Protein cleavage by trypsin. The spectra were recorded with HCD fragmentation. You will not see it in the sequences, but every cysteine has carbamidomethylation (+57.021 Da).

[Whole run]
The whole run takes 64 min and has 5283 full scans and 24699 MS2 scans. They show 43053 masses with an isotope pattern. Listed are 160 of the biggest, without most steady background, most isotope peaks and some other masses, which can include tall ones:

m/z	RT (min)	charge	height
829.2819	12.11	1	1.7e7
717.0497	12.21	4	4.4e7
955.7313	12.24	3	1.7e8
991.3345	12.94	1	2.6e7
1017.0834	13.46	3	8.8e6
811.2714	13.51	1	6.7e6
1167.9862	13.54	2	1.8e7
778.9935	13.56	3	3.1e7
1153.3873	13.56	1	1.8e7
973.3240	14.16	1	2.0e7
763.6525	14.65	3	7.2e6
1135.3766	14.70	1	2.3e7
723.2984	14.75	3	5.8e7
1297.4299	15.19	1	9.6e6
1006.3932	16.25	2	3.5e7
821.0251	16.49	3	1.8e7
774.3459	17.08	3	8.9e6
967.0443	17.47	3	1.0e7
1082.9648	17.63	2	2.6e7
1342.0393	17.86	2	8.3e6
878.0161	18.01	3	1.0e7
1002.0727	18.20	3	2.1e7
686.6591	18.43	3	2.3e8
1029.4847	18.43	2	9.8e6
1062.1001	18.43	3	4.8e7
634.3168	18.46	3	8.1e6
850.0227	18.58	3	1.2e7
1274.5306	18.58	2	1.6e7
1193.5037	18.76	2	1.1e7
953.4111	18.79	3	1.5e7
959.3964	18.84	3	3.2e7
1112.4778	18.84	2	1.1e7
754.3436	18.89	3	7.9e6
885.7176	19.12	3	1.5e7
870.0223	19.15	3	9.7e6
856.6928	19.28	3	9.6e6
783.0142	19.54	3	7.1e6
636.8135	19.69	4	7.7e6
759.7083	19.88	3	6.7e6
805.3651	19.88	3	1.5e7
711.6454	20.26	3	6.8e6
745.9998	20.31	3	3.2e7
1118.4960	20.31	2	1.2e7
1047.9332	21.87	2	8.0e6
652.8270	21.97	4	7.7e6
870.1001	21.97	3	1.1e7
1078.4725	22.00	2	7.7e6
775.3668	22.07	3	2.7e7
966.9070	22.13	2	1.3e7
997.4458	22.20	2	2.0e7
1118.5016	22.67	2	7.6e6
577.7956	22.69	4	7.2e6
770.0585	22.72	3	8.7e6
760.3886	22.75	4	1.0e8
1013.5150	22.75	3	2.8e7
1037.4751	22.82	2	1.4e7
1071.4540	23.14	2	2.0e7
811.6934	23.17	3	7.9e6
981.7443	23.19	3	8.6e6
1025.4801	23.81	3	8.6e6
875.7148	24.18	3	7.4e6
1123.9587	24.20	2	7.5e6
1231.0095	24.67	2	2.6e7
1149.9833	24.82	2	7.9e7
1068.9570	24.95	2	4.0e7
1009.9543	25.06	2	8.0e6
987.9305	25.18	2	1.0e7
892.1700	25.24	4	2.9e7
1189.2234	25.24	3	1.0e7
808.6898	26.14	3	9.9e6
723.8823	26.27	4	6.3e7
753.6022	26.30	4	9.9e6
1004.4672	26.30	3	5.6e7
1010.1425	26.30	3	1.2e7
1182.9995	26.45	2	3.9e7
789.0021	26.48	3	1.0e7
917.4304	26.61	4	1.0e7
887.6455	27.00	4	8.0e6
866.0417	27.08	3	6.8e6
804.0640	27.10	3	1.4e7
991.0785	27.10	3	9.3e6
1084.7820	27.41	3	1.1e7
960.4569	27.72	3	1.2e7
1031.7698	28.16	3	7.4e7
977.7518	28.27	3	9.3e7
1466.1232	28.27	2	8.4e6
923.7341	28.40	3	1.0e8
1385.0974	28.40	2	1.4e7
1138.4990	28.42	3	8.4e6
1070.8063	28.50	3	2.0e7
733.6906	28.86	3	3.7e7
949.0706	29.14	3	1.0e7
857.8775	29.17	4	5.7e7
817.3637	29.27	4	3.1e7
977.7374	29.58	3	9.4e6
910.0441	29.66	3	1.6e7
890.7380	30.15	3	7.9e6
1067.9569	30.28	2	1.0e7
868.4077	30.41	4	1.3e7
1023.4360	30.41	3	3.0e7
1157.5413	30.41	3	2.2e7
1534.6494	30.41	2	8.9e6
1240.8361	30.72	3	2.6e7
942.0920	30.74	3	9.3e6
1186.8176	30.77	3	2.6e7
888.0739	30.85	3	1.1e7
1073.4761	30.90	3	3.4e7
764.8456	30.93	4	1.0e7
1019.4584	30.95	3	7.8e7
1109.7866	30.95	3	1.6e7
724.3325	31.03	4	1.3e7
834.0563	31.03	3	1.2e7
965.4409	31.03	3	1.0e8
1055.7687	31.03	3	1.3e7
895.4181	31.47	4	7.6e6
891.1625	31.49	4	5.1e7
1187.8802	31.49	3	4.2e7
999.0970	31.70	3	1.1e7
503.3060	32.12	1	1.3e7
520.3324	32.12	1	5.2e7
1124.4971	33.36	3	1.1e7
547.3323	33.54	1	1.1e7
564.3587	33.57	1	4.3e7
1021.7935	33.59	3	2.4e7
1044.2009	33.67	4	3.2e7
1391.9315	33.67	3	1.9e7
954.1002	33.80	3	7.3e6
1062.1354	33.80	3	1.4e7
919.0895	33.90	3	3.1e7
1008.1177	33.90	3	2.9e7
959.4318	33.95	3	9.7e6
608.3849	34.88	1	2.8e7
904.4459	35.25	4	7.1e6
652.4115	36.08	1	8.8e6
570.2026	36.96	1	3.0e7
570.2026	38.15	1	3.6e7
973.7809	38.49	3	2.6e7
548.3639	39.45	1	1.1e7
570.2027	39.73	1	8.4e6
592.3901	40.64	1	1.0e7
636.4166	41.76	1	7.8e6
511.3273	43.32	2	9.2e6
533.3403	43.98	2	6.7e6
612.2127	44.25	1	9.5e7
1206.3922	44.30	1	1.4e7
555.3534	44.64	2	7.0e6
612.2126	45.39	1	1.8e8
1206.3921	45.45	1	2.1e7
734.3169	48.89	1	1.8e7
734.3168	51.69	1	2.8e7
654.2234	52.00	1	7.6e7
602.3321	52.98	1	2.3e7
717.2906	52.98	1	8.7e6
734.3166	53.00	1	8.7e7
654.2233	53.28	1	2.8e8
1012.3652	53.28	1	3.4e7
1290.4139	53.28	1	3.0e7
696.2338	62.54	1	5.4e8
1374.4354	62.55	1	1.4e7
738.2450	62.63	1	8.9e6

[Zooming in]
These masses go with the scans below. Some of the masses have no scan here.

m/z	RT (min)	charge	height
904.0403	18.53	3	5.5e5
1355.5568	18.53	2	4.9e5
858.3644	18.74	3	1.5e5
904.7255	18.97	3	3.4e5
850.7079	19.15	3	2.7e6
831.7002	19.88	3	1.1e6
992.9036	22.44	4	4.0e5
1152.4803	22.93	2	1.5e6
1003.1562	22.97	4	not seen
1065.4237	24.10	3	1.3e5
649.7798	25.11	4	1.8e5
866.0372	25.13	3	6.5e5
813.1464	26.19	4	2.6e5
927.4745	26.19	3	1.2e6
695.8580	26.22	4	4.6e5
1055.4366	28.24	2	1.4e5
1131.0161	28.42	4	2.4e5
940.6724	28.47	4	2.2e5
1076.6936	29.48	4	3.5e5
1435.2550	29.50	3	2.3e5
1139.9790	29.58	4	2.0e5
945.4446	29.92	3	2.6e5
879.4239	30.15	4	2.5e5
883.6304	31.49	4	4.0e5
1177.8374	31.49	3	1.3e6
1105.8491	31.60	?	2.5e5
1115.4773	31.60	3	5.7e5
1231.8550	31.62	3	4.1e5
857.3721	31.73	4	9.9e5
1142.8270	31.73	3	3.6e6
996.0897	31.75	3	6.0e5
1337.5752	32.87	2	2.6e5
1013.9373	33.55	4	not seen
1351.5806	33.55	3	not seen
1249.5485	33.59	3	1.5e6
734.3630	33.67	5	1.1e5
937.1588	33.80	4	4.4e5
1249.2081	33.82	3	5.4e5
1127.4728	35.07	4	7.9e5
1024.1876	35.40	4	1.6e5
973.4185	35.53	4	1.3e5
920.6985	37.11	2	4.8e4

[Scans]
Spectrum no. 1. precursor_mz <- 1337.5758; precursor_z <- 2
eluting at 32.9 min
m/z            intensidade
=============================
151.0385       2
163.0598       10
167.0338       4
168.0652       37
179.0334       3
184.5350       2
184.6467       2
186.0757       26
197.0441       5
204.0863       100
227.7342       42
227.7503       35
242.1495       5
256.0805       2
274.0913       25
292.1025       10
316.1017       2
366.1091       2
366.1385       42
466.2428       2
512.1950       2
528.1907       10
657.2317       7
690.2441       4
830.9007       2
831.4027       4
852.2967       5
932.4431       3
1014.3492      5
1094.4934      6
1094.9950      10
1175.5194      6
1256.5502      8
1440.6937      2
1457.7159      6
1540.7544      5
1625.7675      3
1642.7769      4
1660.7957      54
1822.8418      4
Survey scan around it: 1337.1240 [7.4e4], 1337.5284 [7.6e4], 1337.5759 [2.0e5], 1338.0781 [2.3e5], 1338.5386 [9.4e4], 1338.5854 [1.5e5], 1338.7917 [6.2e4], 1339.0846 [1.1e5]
Marked peaks: nothing assigned
Interpretation: unassigned

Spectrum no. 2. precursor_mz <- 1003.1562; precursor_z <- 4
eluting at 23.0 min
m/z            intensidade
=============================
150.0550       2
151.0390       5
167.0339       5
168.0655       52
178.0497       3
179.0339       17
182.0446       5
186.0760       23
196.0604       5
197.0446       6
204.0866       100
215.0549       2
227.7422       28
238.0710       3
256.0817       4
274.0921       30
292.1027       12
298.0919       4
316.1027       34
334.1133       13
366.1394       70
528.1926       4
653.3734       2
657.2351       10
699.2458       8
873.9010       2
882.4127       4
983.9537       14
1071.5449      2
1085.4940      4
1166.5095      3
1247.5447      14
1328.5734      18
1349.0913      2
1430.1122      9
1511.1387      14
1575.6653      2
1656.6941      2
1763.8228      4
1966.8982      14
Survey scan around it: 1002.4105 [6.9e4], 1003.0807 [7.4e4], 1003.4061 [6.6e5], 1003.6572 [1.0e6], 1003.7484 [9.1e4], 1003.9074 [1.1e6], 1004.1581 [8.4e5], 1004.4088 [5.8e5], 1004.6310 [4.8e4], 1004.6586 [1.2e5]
Marked peaks: nothing assigned
Interpretation: no peptide assigned

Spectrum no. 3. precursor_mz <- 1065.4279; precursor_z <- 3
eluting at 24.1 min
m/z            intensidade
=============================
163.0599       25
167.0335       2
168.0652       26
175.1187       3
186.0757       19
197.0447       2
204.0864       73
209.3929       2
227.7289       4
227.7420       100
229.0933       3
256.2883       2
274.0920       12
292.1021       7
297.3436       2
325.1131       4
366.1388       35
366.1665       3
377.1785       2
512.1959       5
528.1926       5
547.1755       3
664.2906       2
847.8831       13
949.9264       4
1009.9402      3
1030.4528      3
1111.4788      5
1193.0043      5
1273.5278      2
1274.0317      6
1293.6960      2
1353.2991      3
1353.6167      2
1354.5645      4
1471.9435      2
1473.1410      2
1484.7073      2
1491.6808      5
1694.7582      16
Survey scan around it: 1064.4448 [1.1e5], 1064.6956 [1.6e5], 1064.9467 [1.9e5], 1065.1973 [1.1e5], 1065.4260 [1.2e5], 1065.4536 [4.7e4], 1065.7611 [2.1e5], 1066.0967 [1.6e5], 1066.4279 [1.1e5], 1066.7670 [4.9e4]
Marked peaks: 175.1187 y1 +R, 377.1785 y3 +SD, 664.2906 y6 +SAE, 229.0933 b3 +GGN, 168.0652 ox HexNAc-2H2O, 186.0757 ox HexNAc-H2O, 204.0864 ox HexNAc, 366.1388 ox HexHexNAc, 528.1926 ox Hex2HexNAc, 847.8831 Y1++, 1030.4528 Y3++, 1111.4788 Y4++, 1491.6808 Y0, 1694.7582 Y1
Interpretation: GGNVLLNCSAESDR, glycosylated (about 1703 Da of glycan, composition uncertain)
Confidence: 90%

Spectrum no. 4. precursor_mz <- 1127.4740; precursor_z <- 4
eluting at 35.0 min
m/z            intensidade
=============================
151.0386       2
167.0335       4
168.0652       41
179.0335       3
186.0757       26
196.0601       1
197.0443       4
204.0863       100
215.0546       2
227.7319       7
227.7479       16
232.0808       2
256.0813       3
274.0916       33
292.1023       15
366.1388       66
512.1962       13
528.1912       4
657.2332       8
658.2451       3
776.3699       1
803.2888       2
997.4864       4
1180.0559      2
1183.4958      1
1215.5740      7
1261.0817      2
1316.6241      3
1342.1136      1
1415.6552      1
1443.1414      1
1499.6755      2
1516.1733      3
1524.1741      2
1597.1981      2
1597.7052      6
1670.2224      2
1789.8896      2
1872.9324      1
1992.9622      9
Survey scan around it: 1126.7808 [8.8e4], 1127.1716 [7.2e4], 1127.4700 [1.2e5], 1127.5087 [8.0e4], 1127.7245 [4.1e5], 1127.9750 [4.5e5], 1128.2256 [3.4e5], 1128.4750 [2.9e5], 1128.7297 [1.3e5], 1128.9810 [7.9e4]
Marked peaks: 776.3699 y6, 1215.5740 y10, 1316.6241 y11 +T, 997.4864 b9-NH3, 168.0652 ox HexNAc-2H2O, 186.0757 ox HexNAc-H2O, 204.0863 ox HexNAc, 274.0916 ox NeuAc-H2O, 292.1023 ox NeuAc, 366.1388 ox HexHexNAc, 512.1962 ox HexHexNAcFuc, 528.1912 ox Hex2HexNAc, 657.2332 ox HexHexNAcNeuAc, 1789.8896 Y0, 1992.9622 Y1
Interpretation: FLN[Glycan:HexNAc5Hex6Fuc1NeuAc2]VTPNVEVNVECR via the M+1 peak
Confidence: 90%

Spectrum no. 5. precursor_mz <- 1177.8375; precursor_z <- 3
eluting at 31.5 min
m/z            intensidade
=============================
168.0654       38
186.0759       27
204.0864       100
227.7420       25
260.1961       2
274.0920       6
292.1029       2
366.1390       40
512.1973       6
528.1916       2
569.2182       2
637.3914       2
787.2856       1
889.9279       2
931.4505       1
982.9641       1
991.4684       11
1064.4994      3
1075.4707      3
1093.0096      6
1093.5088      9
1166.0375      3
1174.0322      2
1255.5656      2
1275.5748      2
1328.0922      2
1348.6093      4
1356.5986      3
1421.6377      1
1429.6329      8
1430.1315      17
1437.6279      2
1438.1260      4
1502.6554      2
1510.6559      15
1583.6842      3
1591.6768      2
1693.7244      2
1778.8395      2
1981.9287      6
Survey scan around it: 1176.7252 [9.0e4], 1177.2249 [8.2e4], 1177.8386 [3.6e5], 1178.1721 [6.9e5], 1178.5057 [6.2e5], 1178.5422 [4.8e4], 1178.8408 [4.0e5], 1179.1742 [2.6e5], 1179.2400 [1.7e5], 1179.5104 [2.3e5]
Marked peaks: 260.1961 y2 +LK, 637.3914 y5 +TYL, 787.2856 b6, 1502.6554 b12-NH3, 168.0654 ox HexNAc-2H2O, 186.0759 ox HexNAc-H2O, 204.0864 ox HexNAc, 366.1390 ox HexHexNAc, 512.1973 ox HexHexNAcFuc, 528.1916 ox Hex2HexNAc, 889.9279 Y0++, 991.4684 Y1++, 1064.4994 Y1+Fuc++, 1093.0096 Y2++, 1166.0375 Y2+Fuc++, 1174.0322 Y3++, 1778.8395 Y0, 1981.9287 Y1, 1093.5088 Y2++ iso1
Interpretation: WSCDHTQNITYLLK, glycosylated (about 1753 Da of glycan, composition uncertain)
Confidence: 90%

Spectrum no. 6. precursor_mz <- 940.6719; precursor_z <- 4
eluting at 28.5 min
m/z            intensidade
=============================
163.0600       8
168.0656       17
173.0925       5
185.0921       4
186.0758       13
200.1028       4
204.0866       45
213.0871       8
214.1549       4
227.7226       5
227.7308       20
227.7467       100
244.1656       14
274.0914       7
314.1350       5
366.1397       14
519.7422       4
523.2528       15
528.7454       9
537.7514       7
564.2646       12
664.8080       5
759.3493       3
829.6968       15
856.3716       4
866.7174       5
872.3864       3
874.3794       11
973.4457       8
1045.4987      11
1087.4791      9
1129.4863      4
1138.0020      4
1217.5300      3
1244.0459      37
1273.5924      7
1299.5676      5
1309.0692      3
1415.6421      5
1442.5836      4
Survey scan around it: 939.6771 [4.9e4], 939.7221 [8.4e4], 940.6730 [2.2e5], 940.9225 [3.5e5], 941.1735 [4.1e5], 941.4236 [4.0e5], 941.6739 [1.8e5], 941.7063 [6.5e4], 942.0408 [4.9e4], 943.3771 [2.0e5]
Marked peaks: 244.1656 y2 +PK, 1045.4987 y10, 523.2528 y10++, 664.8080 y13++ +PGE, 1415.6421 y14 +S, 1087.4791 y21++, 1138.0020 y22++ +T, 1244.0459 y24++ +PD, 829.6968 y24+++, 872.3864 y25+++ +Q, 759.3493 b7, 874.3794 b8 +D, 973.4457 b9 +V, 1273.5924 b12 +TAQ, 1129.4863 y22-NH3++, 1299.5676 y25-NH3++, 856.3716 b8-H2O, 214.1549 a2, 314.1350 int(PDT)
Interpretation: QLSTEAEDVTAQPDTPDSTDKDSPGEPSAESQAMPK
Confidence: 90%

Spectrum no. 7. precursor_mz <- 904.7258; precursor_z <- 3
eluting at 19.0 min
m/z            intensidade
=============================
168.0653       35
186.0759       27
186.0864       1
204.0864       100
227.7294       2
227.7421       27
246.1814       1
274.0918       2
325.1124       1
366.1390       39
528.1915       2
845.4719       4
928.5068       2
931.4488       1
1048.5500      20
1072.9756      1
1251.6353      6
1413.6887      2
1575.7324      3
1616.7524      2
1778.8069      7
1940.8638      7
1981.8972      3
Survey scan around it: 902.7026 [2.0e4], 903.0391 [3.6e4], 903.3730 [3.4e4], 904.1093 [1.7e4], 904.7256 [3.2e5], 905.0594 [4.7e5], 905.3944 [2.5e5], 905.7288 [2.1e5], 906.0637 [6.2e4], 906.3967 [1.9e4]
Marked peaks: 246.1814 y2 +VK, 186.0864 b2 +AN, 168.0653 ox HexNAc-2H2O, 186.0759 ox HexNAc-H2O, 204.0864 ox HexNAc, 366.1390 ox HexHexNAc, 528.1915 ox Hex2HexNAc, 845.4719 Y0, 1048.5500 Y1, 1251.6353 Y2, 1413.6887 Y3, 1575.7324 Y4
Interpretation: AN[Glycan:HexNAc6Hex4]ATIEVK
Confidence: 90%

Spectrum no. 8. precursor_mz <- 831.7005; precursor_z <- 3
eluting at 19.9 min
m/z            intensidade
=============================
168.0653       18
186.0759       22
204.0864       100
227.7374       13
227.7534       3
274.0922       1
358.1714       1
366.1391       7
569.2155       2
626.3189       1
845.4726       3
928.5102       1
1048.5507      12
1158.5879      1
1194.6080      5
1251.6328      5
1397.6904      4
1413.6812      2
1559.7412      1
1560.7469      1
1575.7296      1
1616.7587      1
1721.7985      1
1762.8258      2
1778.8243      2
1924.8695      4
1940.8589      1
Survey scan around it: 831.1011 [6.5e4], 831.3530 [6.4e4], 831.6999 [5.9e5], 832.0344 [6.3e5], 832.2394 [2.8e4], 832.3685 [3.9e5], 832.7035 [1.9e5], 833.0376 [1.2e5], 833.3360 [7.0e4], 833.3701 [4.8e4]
Marked peaks: nothing assigned
Interpretation: none found

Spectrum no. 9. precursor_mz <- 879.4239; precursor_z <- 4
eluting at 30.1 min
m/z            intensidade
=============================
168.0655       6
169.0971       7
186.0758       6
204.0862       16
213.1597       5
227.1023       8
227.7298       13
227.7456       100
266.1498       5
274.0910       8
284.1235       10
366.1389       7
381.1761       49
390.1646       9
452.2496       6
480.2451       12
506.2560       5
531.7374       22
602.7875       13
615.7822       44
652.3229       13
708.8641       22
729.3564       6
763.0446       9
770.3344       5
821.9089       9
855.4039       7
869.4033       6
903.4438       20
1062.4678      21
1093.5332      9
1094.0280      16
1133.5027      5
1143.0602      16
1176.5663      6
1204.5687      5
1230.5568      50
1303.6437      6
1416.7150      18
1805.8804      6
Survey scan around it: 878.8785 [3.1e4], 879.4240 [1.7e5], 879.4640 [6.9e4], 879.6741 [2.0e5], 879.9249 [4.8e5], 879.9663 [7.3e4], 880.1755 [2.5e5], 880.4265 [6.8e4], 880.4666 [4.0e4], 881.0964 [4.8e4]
Marked peaks: 506.2560 y5, 1062.4678 y10, 531.7374 y10++, 1133.5027 y11 +A, 1230.5568 y12 +P, 615.7822 y12++, 855.4039 y17++, 1204.5687 b12, 602.7875 b12++, 1303.6437 b13 +V, 652.3229 b13++, 1416.7150 b14 +L, 708.8641 b14++, 821.9089 b16++ +PE, 1805.8804 b17 +Y, 903.4438 b17++, 1093.5332 b21++, 729.3564 b21+++, 1143.0602 b22++ +V, 1176.5663 a12, 169.0971 int(PA), 213.1597 int(VL), 227.1023 int(PE), 266.1498 int(PPA), 284.1235 int(PAD), 381.1761 int(PPAD), 390.1646 int(PEY), 480.2451 int(PPADV), 1094.0280 b21++ iso1
Interpretation: SLHTASPSHSAQVLPEYPPADVPAPDQTDSSGQK
Confidence: 90%

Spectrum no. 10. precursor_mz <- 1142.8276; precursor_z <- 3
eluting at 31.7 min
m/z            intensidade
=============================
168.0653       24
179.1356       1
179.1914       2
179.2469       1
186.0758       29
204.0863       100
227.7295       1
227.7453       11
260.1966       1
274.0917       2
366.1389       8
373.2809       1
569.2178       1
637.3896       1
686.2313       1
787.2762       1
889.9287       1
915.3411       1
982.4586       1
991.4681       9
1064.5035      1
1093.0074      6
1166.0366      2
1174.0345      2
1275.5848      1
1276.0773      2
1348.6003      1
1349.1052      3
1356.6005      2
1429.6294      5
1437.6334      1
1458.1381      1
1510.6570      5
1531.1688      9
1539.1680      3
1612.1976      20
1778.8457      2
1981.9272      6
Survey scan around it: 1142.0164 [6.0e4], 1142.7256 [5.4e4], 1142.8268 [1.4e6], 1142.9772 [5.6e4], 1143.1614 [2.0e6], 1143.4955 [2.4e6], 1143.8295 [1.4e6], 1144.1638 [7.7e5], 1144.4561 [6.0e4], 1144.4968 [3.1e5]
Marked peaks: 260.1966 y2 +LK, 373.2809 y3 +L, 637.3896 y5 +TY, 686.2313 b5, 787.2762 b6 +T, 915.3411 b7 +Q, 168.0653 ox HexNAc-2H2O, 186.0758 ox HexNAc-H2O, 204.0863 ox HexNAc, 366.1389 ox HexHexNAc, 889.9287 Y0++, 991.4681 Y1++, 1064.5035 Y1+Fuc++, 1093.0074 Y2++, 1166.0366 Y2+Fuc++, 1174.0345 Y3++, 1778.8457 Y0, 1981.9272 Y1
Interpretation: WSCDHTQN[Glycan:HexNAc5Hex3Fuc1]ITYLLK
Confidence: 90%

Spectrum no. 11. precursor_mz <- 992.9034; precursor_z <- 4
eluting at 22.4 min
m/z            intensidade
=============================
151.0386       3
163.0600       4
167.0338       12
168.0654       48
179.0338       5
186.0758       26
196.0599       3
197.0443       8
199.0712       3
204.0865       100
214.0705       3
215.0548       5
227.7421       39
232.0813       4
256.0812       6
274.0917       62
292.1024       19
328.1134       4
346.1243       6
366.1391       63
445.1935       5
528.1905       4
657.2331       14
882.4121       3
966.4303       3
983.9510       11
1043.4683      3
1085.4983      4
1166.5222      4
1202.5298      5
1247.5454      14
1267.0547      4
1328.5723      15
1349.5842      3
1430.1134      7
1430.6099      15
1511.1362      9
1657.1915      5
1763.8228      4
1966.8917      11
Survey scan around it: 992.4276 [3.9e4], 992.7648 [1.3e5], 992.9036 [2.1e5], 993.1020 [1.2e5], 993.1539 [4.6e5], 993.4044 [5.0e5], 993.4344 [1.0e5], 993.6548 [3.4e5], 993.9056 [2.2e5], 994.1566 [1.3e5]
Marked peaks: nothing assigned
Interpretation: no confident match

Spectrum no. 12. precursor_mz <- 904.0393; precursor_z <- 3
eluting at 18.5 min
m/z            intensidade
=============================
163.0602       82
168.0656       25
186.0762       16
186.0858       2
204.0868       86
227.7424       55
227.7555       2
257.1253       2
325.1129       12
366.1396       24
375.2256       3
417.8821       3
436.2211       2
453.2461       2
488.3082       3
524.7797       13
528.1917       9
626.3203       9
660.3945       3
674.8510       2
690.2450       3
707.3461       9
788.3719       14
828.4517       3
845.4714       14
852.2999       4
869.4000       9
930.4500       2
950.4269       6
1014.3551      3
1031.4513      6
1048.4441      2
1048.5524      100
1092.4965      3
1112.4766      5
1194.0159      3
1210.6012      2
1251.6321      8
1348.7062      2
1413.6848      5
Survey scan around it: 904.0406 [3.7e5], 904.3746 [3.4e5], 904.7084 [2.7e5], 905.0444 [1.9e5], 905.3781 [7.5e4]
Marked peaks: 375.2256 y3 +EVK, 488.3082 y4 +I, 660.3945 y6 +AT, 186.0858 b2 +AN, 257.1253 b3 +A, 453.2461 b5-H2O, 168.0656 ox HexNAc-2H2O, 186.0762 ox HexNAc-H2O, 204.0868 ox HexNAc, 366.1396 ox HexHexNAc, 417.8821 Y2+++, 524.7797 Y1++, 528.1917 ox Hex2HexNAc, 626.3203 Y2++, 707.3461 Y3++, 788.3719 Y4++, 845.4714 Y0, 869.4000 Y5++, 1048.5524 Y1, 1251.6321 Y2, 1413.6848 Y3
Interpretation: AN[Glycan:HexNAc2Hex9]ATIEVK
Confidence: 90%

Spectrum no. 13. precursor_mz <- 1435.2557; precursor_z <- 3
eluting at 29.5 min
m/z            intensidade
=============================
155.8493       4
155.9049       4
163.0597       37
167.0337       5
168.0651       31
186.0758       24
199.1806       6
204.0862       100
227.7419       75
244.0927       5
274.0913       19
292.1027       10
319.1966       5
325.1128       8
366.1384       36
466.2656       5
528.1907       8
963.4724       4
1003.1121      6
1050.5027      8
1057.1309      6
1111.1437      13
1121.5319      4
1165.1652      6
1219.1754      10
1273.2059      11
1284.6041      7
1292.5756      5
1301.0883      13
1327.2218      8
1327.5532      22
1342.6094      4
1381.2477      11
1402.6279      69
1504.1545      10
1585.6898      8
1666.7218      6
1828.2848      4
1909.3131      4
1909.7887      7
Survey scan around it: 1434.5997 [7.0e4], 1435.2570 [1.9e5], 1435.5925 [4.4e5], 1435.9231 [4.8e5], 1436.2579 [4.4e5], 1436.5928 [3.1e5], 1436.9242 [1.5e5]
Marked peaks: 319.1966 y3 +ATK, 466.2656 y4 +F, 963.4724 y8, 1050.5027 y9 +S, 1121.5319 y10 +A, 1284.6041 y11 +Y, 199.1806 a2, 168.0651 ox HexNAc-2H2O, 186.0758 ox HexNAc-H2O, 204.0862 ox HexNAc, 366.1384 ox HexHexNAc, 528.1907 ox Hex2HexNAc, 1003.1121 Y2+++, 1057.1309 Y3+++, 1111.1437 Y4+++, 1165.1652 Y5+++, 1301.0883 Y0++, 1402.6279 Y1++, 1504.1545 Y2++, 244.0927 int(DQ)
Interpretation: ILDQACGTDNQTYASSCHLFATK carrying about 1703 Da of N-glycan of unsettled composition
Confidence: 90%

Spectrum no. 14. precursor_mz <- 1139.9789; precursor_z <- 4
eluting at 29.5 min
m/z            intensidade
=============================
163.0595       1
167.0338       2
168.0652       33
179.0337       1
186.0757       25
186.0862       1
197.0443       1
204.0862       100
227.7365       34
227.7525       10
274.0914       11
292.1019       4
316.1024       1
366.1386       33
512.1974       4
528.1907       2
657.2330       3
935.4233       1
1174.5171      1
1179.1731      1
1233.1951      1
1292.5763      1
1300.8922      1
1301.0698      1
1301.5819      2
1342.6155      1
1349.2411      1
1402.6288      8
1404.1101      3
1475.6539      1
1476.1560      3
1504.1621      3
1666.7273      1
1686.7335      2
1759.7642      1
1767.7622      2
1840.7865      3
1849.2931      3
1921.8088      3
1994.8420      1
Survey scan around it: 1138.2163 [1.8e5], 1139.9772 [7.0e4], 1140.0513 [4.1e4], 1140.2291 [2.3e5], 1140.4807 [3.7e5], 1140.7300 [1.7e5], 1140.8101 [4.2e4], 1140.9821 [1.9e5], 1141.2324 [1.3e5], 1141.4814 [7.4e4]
Marked peaks: nothing assigned
Interpretation: no peptide assigned

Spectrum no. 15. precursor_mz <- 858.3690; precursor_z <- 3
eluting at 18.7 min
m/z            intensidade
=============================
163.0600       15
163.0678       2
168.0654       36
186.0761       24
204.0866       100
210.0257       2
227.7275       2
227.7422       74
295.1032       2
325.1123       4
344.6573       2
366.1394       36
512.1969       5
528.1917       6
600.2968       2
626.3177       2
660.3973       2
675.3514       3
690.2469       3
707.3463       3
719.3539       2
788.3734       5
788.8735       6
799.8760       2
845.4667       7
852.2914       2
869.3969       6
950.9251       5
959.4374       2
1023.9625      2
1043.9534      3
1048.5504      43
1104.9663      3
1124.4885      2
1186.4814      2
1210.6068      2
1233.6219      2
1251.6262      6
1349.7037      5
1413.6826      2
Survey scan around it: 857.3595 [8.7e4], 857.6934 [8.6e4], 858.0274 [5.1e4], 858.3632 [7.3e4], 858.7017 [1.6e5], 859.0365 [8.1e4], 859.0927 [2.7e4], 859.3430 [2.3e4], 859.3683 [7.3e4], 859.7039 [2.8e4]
Marked peaks: 660.3973 y6, 600.2968 b6, 168.0654 ox HexNAc-2H2O, 186.0761 ox HexNAc-H2O, 204.0866 ox HexNAc, 366.1394 ox HexHexNAc, 512.1969 ox HexHexNAcFuc, 528.1917 ox Hex2HexNAc, 626.3177 Y2++, 707.3463 Y3++, 788.3734 Y4++, 845.4667 Y0, 869.3969 Y5++, 1048.5504 Y1, 1251.6262 Y2, 1413.6826 Y3, 788.8735 Y4++ iso1
Interpretation: AN[Glycan:HexNAc3Hex6Fuc1]ATIEVK
Confidence: 90%

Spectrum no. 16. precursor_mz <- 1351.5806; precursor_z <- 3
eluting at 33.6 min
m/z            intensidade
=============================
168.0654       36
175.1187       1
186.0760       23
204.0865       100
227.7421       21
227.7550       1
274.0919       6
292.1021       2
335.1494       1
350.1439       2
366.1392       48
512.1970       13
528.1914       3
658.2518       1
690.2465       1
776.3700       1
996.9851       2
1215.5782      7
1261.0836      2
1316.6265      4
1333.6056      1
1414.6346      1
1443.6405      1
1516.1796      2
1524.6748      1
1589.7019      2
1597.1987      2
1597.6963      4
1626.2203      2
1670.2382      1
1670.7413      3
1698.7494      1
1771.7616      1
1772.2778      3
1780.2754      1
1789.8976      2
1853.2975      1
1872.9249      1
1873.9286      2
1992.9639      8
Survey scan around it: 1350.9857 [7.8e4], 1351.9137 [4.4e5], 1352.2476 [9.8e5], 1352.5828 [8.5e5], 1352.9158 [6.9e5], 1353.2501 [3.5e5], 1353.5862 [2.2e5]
Marked peaks: 175.1187 y1 +R, 335.1494 y2 +C, 776.3700 y6, 1215.5782 y10, 1316.6265 y11 +T, 168.0654 ox HexNAc-2H2O, 186.0760 ox HexNAc-H2O, 204.0865 ox HexNAc, 274.0919 ox NeuAc-H2O, 292.1021 ox NeuAc, 366.1392 ox HexHexNAc, 512.1970 ox HexHexNAcFuc, 528.1914 ox Hex2HexNAc, 996.9851 Y1++, 1789.8976 Y0, 1992.9639 Y1
Interpretation: FLN[Glycan:HexNAc5Hex5Fuc1NeuAc1]VTPNVEVNVECR
Confidence: 90%

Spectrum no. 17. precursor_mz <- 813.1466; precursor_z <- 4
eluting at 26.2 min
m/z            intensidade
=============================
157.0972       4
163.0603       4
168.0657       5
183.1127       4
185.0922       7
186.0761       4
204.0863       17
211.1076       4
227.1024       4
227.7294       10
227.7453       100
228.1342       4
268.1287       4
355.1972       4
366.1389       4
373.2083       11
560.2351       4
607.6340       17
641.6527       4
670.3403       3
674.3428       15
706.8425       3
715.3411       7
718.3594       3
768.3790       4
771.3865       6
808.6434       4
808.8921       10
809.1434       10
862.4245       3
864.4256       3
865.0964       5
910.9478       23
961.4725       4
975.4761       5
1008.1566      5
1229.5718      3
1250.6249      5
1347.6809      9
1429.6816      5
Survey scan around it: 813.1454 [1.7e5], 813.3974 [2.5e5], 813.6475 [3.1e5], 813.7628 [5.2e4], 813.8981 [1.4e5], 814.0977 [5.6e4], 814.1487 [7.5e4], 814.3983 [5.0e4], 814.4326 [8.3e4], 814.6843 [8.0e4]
Marked peaks: 373.2083 y3 +PEK, 1250.6249 y11, 1347.6809 y12 +P, 674.3428 y12++, 768.3790 y14++ +TS, 862.4245 y16++ +ST, 910.9478 y17++ +P, 607.6340 y17+++, 961.4725 y18++ +T, 864.4256 y24+++, 1008.1566 y28+++, 228.1342 b2 +LN, 1229.5718 b11, 1429.6816 b13 +VT, 715.3411 b13++, 355.1972 y3-H2O, 211.1076 b2-NH3, 808.6434 precursor-H2O++++, 808.8921 precursor-NH3++++, 157.0972 int(PS-CO), 185.0922 int(PS), 227.1024 int(PE), 560.2351 int(PPSYD), 670.3403 int(PEKTDV), 809.1434 precursor-NH3++++ iso1
Interpretation: LNENSTPEKTDVTPSTTSPPSYDSVTKPEK
Confidence: 90%

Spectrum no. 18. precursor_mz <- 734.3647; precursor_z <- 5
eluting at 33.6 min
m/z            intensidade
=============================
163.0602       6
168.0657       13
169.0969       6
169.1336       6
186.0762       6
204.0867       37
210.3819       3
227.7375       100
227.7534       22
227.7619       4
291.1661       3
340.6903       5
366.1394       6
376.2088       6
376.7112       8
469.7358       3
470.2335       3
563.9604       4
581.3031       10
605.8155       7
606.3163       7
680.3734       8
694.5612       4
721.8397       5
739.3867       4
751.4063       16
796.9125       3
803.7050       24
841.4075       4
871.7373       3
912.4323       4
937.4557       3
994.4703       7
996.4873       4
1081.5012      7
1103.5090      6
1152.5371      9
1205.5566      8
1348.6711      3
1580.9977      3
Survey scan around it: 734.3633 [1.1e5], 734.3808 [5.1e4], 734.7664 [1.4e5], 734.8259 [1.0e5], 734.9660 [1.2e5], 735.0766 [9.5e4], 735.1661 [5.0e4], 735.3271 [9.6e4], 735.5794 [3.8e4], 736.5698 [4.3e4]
Marked peaks: 291.1661 y3 +SGK, 937.4557 y9, 994.4703 y10 +G, 1081.5012 y11 +S, 1152.5371 y12 +A, 1348.6711 y14 +PV, 581.3031 b6, 680.3734 b7 +V, 340.6903 b7++, 751.4063 b8 +A, 376.2088 b8++, 739.3867 b15++
Interpretation: HVSSVAVAPVTSENVNPASSGITDPVASGDTETLSSGK
Confidence: 90%

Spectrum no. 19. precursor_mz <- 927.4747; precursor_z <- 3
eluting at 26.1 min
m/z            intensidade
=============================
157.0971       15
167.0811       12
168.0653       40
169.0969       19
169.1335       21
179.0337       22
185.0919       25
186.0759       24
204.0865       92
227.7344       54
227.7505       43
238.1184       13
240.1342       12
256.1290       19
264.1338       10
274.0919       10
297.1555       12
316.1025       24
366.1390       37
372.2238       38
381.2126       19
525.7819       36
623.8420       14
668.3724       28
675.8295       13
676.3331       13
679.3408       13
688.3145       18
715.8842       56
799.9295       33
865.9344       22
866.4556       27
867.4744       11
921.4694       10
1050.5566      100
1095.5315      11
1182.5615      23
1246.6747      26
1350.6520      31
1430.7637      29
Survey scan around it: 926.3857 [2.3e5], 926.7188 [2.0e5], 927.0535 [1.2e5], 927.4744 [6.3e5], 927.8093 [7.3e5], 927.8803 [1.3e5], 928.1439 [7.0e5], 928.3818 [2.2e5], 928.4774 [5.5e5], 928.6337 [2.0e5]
Marked peaks: 372.2238 y3 +PQK, 668.3724 y6 +PAQ, 1050.5566 y10, 525.7819 y10++, 1246.6747 y12 +PV, 623.8420 y12++, 1430.7637 y14 +PS, 715.8842 y14++, 799.9295 y16++ +PA, 688.3145 b6, 1095.5315 b11, 1182.5615 b12 +S, 1350.6520 b14 +PA, 675.8295 b14++, 865.9344 b18++, 921.4694 precursor-H2O+++, 157.0971 int(SP-CO), 167.0811 int(SP-H2O), 169.0969 int(PA), 185.0919 int(SP), 238.1184 int(PAS-H2O), 240.1342 int(PAA), 256.1290 int(PAS), 297.1555 int(PAQ), 381.2126 int(PSPV), 676.3331 b14++ iso1
Interpretation: TAEEKEPAAPASPAPSPVPSPTPAQPQK
Confidence: 90%

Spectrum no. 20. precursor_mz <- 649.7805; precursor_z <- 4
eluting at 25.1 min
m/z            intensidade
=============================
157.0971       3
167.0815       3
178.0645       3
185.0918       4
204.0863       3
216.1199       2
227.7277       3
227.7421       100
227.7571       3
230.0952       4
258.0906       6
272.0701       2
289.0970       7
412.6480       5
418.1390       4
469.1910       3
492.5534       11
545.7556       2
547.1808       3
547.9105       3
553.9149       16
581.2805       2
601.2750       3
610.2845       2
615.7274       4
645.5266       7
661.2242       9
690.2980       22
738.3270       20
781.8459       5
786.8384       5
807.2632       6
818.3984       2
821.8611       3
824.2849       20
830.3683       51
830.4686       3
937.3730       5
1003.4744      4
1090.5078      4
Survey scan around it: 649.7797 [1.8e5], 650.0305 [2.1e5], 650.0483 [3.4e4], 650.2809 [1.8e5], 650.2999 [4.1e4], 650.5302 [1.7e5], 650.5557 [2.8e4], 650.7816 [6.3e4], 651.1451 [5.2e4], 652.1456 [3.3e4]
Marked peaks: 690.2980 y7, 818.3984 y8 +K, 1003.4744 y10 +GQ, 1090.5078 y11 +S, 545.7556 y11++, 738.3270 y14++ +PCQ, 492.5534 y14+++, 781.8459 y15++ +S, 830.3683 y16++ +P, 553.9149 y16+++, 289.0970 b2 +CQ, 418.1390 b3 +E, 547.1808 b4 +E, 661.2242 b5 +N, 824.2849 b6 +Y, 937.3730 b7 +L, 601.2750 y12-NH3++, 821.8611 y16-NH3++, 272.0701 b2-NH3, 807.2632 b6-NH3, 645.5266 precursor-NH3++++, 157.0971 int(PS-CO), 167.0815 int(PS-H2O), 185.0918 int(PS), 230.0952 int(PC-CO), 258.0906 int(PC)
Interpretation: CQEENYLPSPCQSGQKPCGSGGR
Confidence: 99%

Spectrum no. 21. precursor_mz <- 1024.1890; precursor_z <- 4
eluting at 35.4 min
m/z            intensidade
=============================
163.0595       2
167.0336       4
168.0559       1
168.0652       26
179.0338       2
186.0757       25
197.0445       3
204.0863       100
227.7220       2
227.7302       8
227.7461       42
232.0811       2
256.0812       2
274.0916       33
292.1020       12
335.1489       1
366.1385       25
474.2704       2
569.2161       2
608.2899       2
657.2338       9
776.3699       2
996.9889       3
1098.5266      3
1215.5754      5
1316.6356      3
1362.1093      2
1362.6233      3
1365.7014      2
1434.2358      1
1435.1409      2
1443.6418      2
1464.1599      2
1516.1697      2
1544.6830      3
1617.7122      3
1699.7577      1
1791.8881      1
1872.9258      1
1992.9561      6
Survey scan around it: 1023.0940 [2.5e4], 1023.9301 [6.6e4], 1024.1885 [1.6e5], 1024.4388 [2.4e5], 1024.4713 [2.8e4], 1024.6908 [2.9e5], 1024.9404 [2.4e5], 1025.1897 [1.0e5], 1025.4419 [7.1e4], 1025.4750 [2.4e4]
Marked peaks: 335.1489 y2 +CR, 776.3699 y6, 1215.5754 y10, 608.2899 y10++, 474.2704 b4, 168.0652 ox HexNAc-2H2O, 186.0757 ox HexNAc-H2O, 204.0863 ox HexNAc, 274.0916 ox NeuAc-H2O, 292.1020 ox NeuAc, 366.1385 ox HexHexNAc, 657.2338 ox HexHexNAcNeuAc, 996.9889 Y1++, 1098.5266 Y2++, 1992.9561 Y1
Interpretation: FLNVTPNVEVNVECR plus an N-glycan near 2304 Da; its composition is open
Confidence: 90%

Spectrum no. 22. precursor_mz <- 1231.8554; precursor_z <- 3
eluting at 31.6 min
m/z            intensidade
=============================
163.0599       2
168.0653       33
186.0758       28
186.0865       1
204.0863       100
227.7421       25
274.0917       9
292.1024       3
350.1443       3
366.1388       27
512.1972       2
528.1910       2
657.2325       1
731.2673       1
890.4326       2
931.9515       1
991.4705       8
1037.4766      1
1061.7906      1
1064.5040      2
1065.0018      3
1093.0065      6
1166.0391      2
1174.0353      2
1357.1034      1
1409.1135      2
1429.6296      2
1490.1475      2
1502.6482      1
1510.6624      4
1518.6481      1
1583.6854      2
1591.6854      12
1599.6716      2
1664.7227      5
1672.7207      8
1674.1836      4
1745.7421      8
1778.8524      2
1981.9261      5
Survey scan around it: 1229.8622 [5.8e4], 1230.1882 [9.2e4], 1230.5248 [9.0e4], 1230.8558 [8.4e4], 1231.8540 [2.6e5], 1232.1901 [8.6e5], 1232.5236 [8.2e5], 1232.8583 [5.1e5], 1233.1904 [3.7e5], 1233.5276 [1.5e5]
Marked peaks: nothing assigned
Interpretation: none found

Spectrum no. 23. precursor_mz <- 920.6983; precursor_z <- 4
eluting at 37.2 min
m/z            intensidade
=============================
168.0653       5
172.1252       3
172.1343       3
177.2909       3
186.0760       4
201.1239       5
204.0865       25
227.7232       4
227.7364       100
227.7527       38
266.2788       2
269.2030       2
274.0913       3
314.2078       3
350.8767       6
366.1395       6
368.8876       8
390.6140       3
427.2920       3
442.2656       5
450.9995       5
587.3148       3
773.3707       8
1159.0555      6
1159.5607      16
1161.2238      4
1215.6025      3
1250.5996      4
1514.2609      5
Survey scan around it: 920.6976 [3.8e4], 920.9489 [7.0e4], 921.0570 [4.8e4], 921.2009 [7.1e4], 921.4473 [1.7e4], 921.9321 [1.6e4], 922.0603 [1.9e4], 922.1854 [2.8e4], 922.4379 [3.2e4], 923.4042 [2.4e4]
Marked peaks: 442.2656 y4, 1159.0555 y22++, 1215.6025 y23++ +L, 201.1239 b2 +SL, 314.2078 b3 +L, 427.2920 b4 +L, 1250.5996 b12, 1159.5607 y22++ iso1
Interpretation: SLLLADSN[Deamidated]GYTNLPDVVQPSHSPTENSQGQSPPTK
Confidence: 50%
Not ruled out: SLLLADSNGYTN[Deamidated]LPDVVQPSHSPTENSQGQSPPTK, probability 10%

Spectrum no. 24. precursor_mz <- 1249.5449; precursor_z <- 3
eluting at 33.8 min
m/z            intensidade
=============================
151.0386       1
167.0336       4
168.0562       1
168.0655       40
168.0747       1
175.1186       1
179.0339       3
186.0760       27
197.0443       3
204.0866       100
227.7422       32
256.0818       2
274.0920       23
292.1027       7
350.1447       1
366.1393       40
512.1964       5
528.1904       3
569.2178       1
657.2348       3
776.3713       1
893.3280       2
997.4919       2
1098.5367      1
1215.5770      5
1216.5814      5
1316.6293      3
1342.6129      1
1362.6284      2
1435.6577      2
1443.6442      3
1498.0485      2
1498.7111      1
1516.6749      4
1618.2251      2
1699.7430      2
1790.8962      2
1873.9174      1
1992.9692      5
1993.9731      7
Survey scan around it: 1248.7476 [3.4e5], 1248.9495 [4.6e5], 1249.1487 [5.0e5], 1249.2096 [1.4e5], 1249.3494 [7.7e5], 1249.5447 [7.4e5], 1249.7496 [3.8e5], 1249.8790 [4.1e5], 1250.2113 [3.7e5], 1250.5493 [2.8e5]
Marked peaks: 175.1186 y1 +R, 776.3713 y6, 1215.5770 y10, 1316.6293 y11 +T, 997.4919 b9-NH3, 168.0655 ox HexNAc-2H2O, 186.0760 ox HexNAc-H2O, 204.0866 ox HexNAc, 366.1393 ox HexHexNAc, 512.1964 ox HexHexNAcFuc, 528.1904 ox Hex2HexNAc, 1098.5367 Y2++, 1992.9692 Y1, 1216.5814 y10 iso1, 1993.9731 Y1 iso1
Interpretation: FLNVTPNVEVNVECR plus an N-glycan near 1956 Da; its composition is open, taking the precursor as the M+1 isotope peak
Confidence: 90%

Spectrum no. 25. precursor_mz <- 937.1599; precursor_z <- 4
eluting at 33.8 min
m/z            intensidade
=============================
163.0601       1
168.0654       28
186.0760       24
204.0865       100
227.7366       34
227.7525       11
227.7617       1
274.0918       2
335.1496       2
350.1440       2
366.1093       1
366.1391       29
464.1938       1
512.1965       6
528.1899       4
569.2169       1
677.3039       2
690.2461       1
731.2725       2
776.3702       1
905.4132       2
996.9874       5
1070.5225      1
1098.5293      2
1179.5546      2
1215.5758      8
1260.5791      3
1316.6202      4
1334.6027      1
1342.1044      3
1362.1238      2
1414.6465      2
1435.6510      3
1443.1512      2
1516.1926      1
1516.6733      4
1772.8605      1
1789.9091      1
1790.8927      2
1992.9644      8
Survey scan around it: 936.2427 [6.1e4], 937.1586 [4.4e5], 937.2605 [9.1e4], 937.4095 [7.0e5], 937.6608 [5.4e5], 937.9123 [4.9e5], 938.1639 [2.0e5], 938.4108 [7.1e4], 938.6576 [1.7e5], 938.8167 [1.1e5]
Marked peaks: 335.1496 y2 +CR, 464.1938 y3 +E, 677.3039 y5 +NV, 776.3702 y6 +V, 905.4132 y7 +E, 1215.5758 y10 +PNV, 1316.6202 y11 +T, 168.0654 ox HexNAc-2H2O, 186.0760 ox HexNAc-H2O, 204.0865 ox HexNAc, 366.1391 ox HexHexNAc, 512.1965 ox HexHexNAcFuc, 528.1899 ox Hex2HexNAc, 996.9874 Y1++, 1098.5293 Y2++, 1179.5546 Y3++, 1260.5791 Y4++, 1992.9644 Y1
Interpretation: FLNVTPNVEVNVECR plus an N-glycan near 1956 Da; its composition is open
Confidence: 90%

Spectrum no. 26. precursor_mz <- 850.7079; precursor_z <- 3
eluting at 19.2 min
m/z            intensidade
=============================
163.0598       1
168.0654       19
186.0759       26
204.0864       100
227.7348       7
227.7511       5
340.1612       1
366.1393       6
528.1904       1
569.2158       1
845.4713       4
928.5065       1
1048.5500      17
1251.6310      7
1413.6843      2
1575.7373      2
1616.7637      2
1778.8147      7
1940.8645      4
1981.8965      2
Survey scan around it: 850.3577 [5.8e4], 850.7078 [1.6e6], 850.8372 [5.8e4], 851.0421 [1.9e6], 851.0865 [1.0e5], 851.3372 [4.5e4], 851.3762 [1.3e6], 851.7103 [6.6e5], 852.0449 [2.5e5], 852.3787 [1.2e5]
Marked peaks: nothing assigned
Interpretation: unassigned

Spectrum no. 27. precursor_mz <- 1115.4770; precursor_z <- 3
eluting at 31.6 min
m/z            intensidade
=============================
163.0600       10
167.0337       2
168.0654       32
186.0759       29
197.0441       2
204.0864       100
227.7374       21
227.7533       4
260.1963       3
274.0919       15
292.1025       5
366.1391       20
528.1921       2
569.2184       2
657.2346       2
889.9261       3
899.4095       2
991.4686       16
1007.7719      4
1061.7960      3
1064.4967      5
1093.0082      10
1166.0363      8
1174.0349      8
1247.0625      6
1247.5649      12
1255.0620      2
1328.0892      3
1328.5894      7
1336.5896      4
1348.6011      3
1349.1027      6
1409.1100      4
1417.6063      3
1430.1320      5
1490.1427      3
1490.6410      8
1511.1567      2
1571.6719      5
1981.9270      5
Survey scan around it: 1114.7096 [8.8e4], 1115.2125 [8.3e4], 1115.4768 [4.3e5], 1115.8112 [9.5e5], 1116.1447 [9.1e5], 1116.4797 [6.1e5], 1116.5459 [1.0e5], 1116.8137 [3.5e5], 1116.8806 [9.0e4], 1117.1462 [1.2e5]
Marked peaks: nothing assigned
Interpretation: unidentified

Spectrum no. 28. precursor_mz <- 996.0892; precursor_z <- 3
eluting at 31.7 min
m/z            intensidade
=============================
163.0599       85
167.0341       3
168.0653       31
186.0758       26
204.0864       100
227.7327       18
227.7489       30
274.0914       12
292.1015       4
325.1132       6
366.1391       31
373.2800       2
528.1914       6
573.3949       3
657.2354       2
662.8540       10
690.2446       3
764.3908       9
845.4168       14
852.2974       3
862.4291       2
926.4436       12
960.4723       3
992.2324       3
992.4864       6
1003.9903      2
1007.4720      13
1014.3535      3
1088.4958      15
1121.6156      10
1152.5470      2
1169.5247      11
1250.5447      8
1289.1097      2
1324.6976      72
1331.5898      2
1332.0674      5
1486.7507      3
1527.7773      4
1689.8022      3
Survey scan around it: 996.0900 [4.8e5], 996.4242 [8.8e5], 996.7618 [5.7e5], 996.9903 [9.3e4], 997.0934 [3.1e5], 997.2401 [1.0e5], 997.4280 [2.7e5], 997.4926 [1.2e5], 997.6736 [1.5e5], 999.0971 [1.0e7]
Marked peaks: 373.2800 y3 +LIK, 573.3949 y5 +TV, 862.4291 b8, 845.4168 b8-NH3, 168.0653 ox HexNAc-2H2O, 186.0758 ox HexNAc-H2O, 204.0864 ox HexNAc, 366.1391 ox HexHexNAc, 528.1914 ox Hex2HexNAc, 662.8540 Y1++, 764.3908 Y2++, 926.4436 Y4++, 1007.4720 Y5++, 1121.6156 Y0, 1324.6976 Y1, 1527.7773 Y2, 1689.8022 Y3
Interpretation: SAENFTVLIK, glycosylated (about 1865 Da of glycan, composition uncertain)
Confidence: 90%

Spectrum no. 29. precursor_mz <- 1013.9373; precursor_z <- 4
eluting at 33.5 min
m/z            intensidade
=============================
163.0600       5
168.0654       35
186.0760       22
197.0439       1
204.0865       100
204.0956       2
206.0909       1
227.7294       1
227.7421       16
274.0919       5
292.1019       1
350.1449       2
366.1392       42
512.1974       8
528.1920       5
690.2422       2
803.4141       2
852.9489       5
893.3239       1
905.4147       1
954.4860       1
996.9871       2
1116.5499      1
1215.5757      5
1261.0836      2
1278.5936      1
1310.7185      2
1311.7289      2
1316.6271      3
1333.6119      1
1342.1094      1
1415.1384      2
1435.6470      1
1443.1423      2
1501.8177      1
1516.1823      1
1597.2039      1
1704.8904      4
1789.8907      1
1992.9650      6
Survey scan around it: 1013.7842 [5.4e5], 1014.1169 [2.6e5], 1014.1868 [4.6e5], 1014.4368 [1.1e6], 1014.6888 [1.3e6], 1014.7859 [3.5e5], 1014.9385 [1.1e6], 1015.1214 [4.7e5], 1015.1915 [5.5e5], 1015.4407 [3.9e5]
Marked peaks: 905.4147 y7, 1215.5757 y10 +PNV, 1316.6271 y11 +T, 168.0654 ox HexNAc-2H2O, 186.0760 ox HexNAc-H2O, 204.0865 ox HexNAc, 274.0919 ox NeuAc-H2O, 292.1019 ox NeuAc, 366.1392 ox HexHexNAc, 512.1974 ox HexHexNAcFuc, 528.1920 ox Hex2HexNAc, 996.9871 Y1++, 1789.8907 Y0, 1992.9650 Y1
Interpretation: FLN[Glycan:HexNAc5Hex5Fuc1NeuAc1]VTPNVEVNVECR
Confidence: 90%

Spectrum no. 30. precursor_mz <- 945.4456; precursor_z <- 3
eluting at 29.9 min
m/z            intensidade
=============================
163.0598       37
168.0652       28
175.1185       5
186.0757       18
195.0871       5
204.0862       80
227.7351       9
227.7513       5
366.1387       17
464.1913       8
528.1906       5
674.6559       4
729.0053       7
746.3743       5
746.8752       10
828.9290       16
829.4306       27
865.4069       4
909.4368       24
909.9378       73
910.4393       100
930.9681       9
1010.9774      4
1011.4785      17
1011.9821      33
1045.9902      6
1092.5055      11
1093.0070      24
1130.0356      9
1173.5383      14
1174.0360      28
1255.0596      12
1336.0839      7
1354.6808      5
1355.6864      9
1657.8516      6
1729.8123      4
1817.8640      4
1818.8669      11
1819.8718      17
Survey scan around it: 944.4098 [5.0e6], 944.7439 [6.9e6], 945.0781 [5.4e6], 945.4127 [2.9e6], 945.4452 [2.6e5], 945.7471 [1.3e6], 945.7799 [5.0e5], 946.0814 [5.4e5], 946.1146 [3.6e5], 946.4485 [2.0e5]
Marked peaks: 175.1185 y1 +R, 1729.8123 y15, 865.4069 y15++, 1045.9902 y18++ +PTY, 1130.0356 y20++ +PA
Interpretation: SSVSQSPAPTYPSDSHYTSLEQNVPR
Confidence: 60%

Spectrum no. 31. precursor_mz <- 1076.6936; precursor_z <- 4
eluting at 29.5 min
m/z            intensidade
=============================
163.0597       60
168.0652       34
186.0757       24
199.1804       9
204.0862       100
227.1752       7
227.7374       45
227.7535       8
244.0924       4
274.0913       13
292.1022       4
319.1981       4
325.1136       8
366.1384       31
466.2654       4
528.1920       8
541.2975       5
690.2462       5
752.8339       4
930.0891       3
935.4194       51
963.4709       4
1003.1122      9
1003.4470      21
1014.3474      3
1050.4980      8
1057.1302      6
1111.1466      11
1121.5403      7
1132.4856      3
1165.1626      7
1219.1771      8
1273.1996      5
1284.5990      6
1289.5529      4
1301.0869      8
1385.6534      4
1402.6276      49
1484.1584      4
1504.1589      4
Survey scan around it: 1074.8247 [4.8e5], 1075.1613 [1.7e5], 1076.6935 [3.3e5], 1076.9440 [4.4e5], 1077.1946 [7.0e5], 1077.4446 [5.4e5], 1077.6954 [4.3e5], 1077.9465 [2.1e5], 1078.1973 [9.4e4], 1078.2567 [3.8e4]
Marked peaks: 319.1981 y3 +ATK, 466.2654 y4 +F, 963.4709 y8, 1050.4980 y9 +S, 1121.5403 y10 +A, 1284.5990 y11 +Y, 1385.6534 y12 +T, 227.1752 b2 +IL, 541.2975 b5 +DQA, 199.1804 a2, 168.0652 ox HexNAc-2H2O, 186.0757 ox HexNAc-H2O, 204.0862 ox HexNAc, 366.1384 ox HexHexNAc, 528.1920 ox Hex2HexNAc, 935.4194 Y1+++, 1003.1122 Y2+++, 1057.1302 Y3+++, 1111.1466 Y4+++, 1165.1626 Y5+++, 1301.0869 Y0++, 1402.6276 Y1++, 1504.1589 Y2++, 244.0924 int(DQ), 1003.4470 Y2+++ iso1
Interpretation: ILDQACGTDNQTYASSCHLFATK, glycosylated (about 1703 Da of glycan, composition uncertain)
Confidence: 90%

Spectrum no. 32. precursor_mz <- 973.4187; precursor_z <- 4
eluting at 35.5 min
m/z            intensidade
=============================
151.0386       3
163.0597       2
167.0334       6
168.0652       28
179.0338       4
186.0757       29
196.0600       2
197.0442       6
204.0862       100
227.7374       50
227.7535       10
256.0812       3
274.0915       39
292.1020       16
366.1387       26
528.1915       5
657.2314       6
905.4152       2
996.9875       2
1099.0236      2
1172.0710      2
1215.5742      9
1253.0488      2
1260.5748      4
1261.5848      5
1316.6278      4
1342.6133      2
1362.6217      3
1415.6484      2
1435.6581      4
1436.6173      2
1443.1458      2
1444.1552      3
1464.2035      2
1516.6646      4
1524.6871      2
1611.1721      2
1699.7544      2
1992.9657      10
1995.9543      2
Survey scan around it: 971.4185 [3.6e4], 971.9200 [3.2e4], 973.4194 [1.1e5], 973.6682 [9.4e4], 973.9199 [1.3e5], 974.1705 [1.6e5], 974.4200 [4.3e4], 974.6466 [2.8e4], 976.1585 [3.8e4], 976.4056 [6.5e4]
Marked peaks: 905.4152 y7, 1215.5742 y10 +PNV, 1316.6278 y11 +T, 168.0652 ox HexNAc-2H2O, 186.0757 ox HexNAc-H2O, 204.0862 ox HexNAc, 274.0915 ox NeuAc-H2O, 292.1020 ox NeuAc, 366.1387 ox HexHexNAc, 528.1915 ox Hex2HexNAc, 657.2314 ox HexHexNAcNeuAc, 996.9875 Y1++, 1260.5748 Y4++, 1992.9657 Y1
Interpretation: FLNVTPNVEVNVECR with an N-glycan of about 2101 Da, composition not settled
Confidence: 90%

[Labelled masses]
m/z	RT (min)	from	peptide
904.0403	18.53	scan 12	AN[Glycan:HexNAc2Hex9]ATIEVK
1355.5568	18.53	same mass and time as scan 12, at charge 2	AN[Glycan:HexNAc2Hex9]ATIEVK
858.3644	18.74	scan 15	AN[Glycan:HexNAc3Hex6Fuc1]ATIEVK
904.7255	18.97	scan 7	AN[Glycan:HexNAc6Hex4]ATIEVK
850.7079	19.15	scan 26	not assigned
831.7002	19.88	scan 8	not assigned
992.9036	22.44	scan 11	not assigned
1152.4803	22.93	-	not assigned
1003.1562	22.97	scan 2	not assigned
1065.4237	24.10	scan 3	GGNVLLNCSAESDR plus an N-glycan near 1703 Da; its composition is open
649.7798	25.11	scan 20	CQEENYLPSPCQSGQKPCGSGGR
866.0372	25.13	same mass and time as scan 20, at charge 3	CQEENYLPSPCQSGQKPCGSGGR
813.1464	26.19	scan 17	LNENSTPEKTDVTPSTTSPPSYDSVTKPEK
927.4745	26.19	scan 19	TAEEKEPAAPASPAPSPVPSPTPAQPQK
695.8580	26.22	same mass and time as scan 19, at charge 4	TAEEKEPAAPASPAPSPVPSPTPAQPQK
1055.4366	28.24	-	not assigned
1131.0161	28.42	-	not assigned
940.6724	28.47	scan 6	QLSTEAEDVTAQPDTPDSTDKDSPGEPSAESQAMPK
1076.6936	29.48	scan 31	ILDQACGTDNQTYASSCHLFATK, glycosylated (about 1703 Da of glycan, composition uncertain)
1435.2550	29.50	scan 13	ILDQACGTDNQTYASSCHLFATK with an N-glycan of about 1703 Da, composition not settled
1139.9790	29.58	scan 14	not assigned
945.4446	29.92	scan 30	SSVSQSPAPTYPSDSHYTSLEQNVPR (uncertain)
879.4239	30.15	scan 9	SLHTASPSHSAQVLPEYPPADVPAPDQTDSSGQK
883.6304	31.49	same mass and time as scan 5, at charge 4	WSCDHTQNITYLLK, glycosylated (about 1753 Da of glycan, composition uncertain)
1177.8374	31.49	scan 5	WSCDHTQNITYLLK plus an N-glycan near 1753 Da; its composition is open
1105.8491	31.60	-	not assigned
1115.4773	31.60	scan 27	not assigned
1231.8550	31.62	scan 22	not assigned
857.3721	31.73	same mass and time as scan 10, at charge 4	WSCDHTQN[Glycan:HexNAc5Hex3Fuc1]ITYLLK
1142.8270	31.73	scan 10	WSCDHTQN[Glycan:HexNAc5Hex3Fuc1]ITYLLK
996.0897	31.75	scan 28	SAENFTVLIK, glycosylated (about 1865 Da of glycan, composition uncertain)
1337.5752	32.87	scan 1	not assigned
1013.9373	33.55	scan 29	FLN[Glycan:HexNAc5Hex5Fuc1NeuAc1]VTPNVEVNVECR
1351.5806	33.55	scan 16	FLN[Glycan:HexNAc5Hex5Fuc1NeuAc1]VTPNVEVNVECR
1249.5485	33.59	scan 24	FLNVTPNVEVNVECR carrying about 1956 Da of N-glycan of unsettled composition, taking the precursor as the M+1 isotope peak
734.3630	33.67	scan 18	HVSSVAVAPVTSENVNPASSGITDPVASGDTETLSSGK
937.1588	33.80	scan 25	FLNVTPNVEVNVECR, glycosylated (about 1956 Da of glycan, composition uncertain)
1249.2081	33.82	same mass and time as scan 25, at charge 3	FLNVTPNVEVNVECR with an N-glycan of about 1956 Da, composition not settled
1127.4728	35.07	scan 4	FLN[Glycan:HexNAc5Hex6Fuc1NeuAc2]VTPNVEVNVECR via the M+1 peak
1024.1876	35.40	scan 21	FLNVTPNVEVNVECR carrying about 2304 Da of N-glycan of unsettled composition
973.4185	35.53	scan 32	FLNVTPNVEVNVECR, glycosylated (about 2101 Da of glycan, composition uncertain)
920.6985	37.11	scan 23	SLLLADSN[Deamidated]GYTNLPDVVQPSHSPTENSQGQSPPTK (only a guess)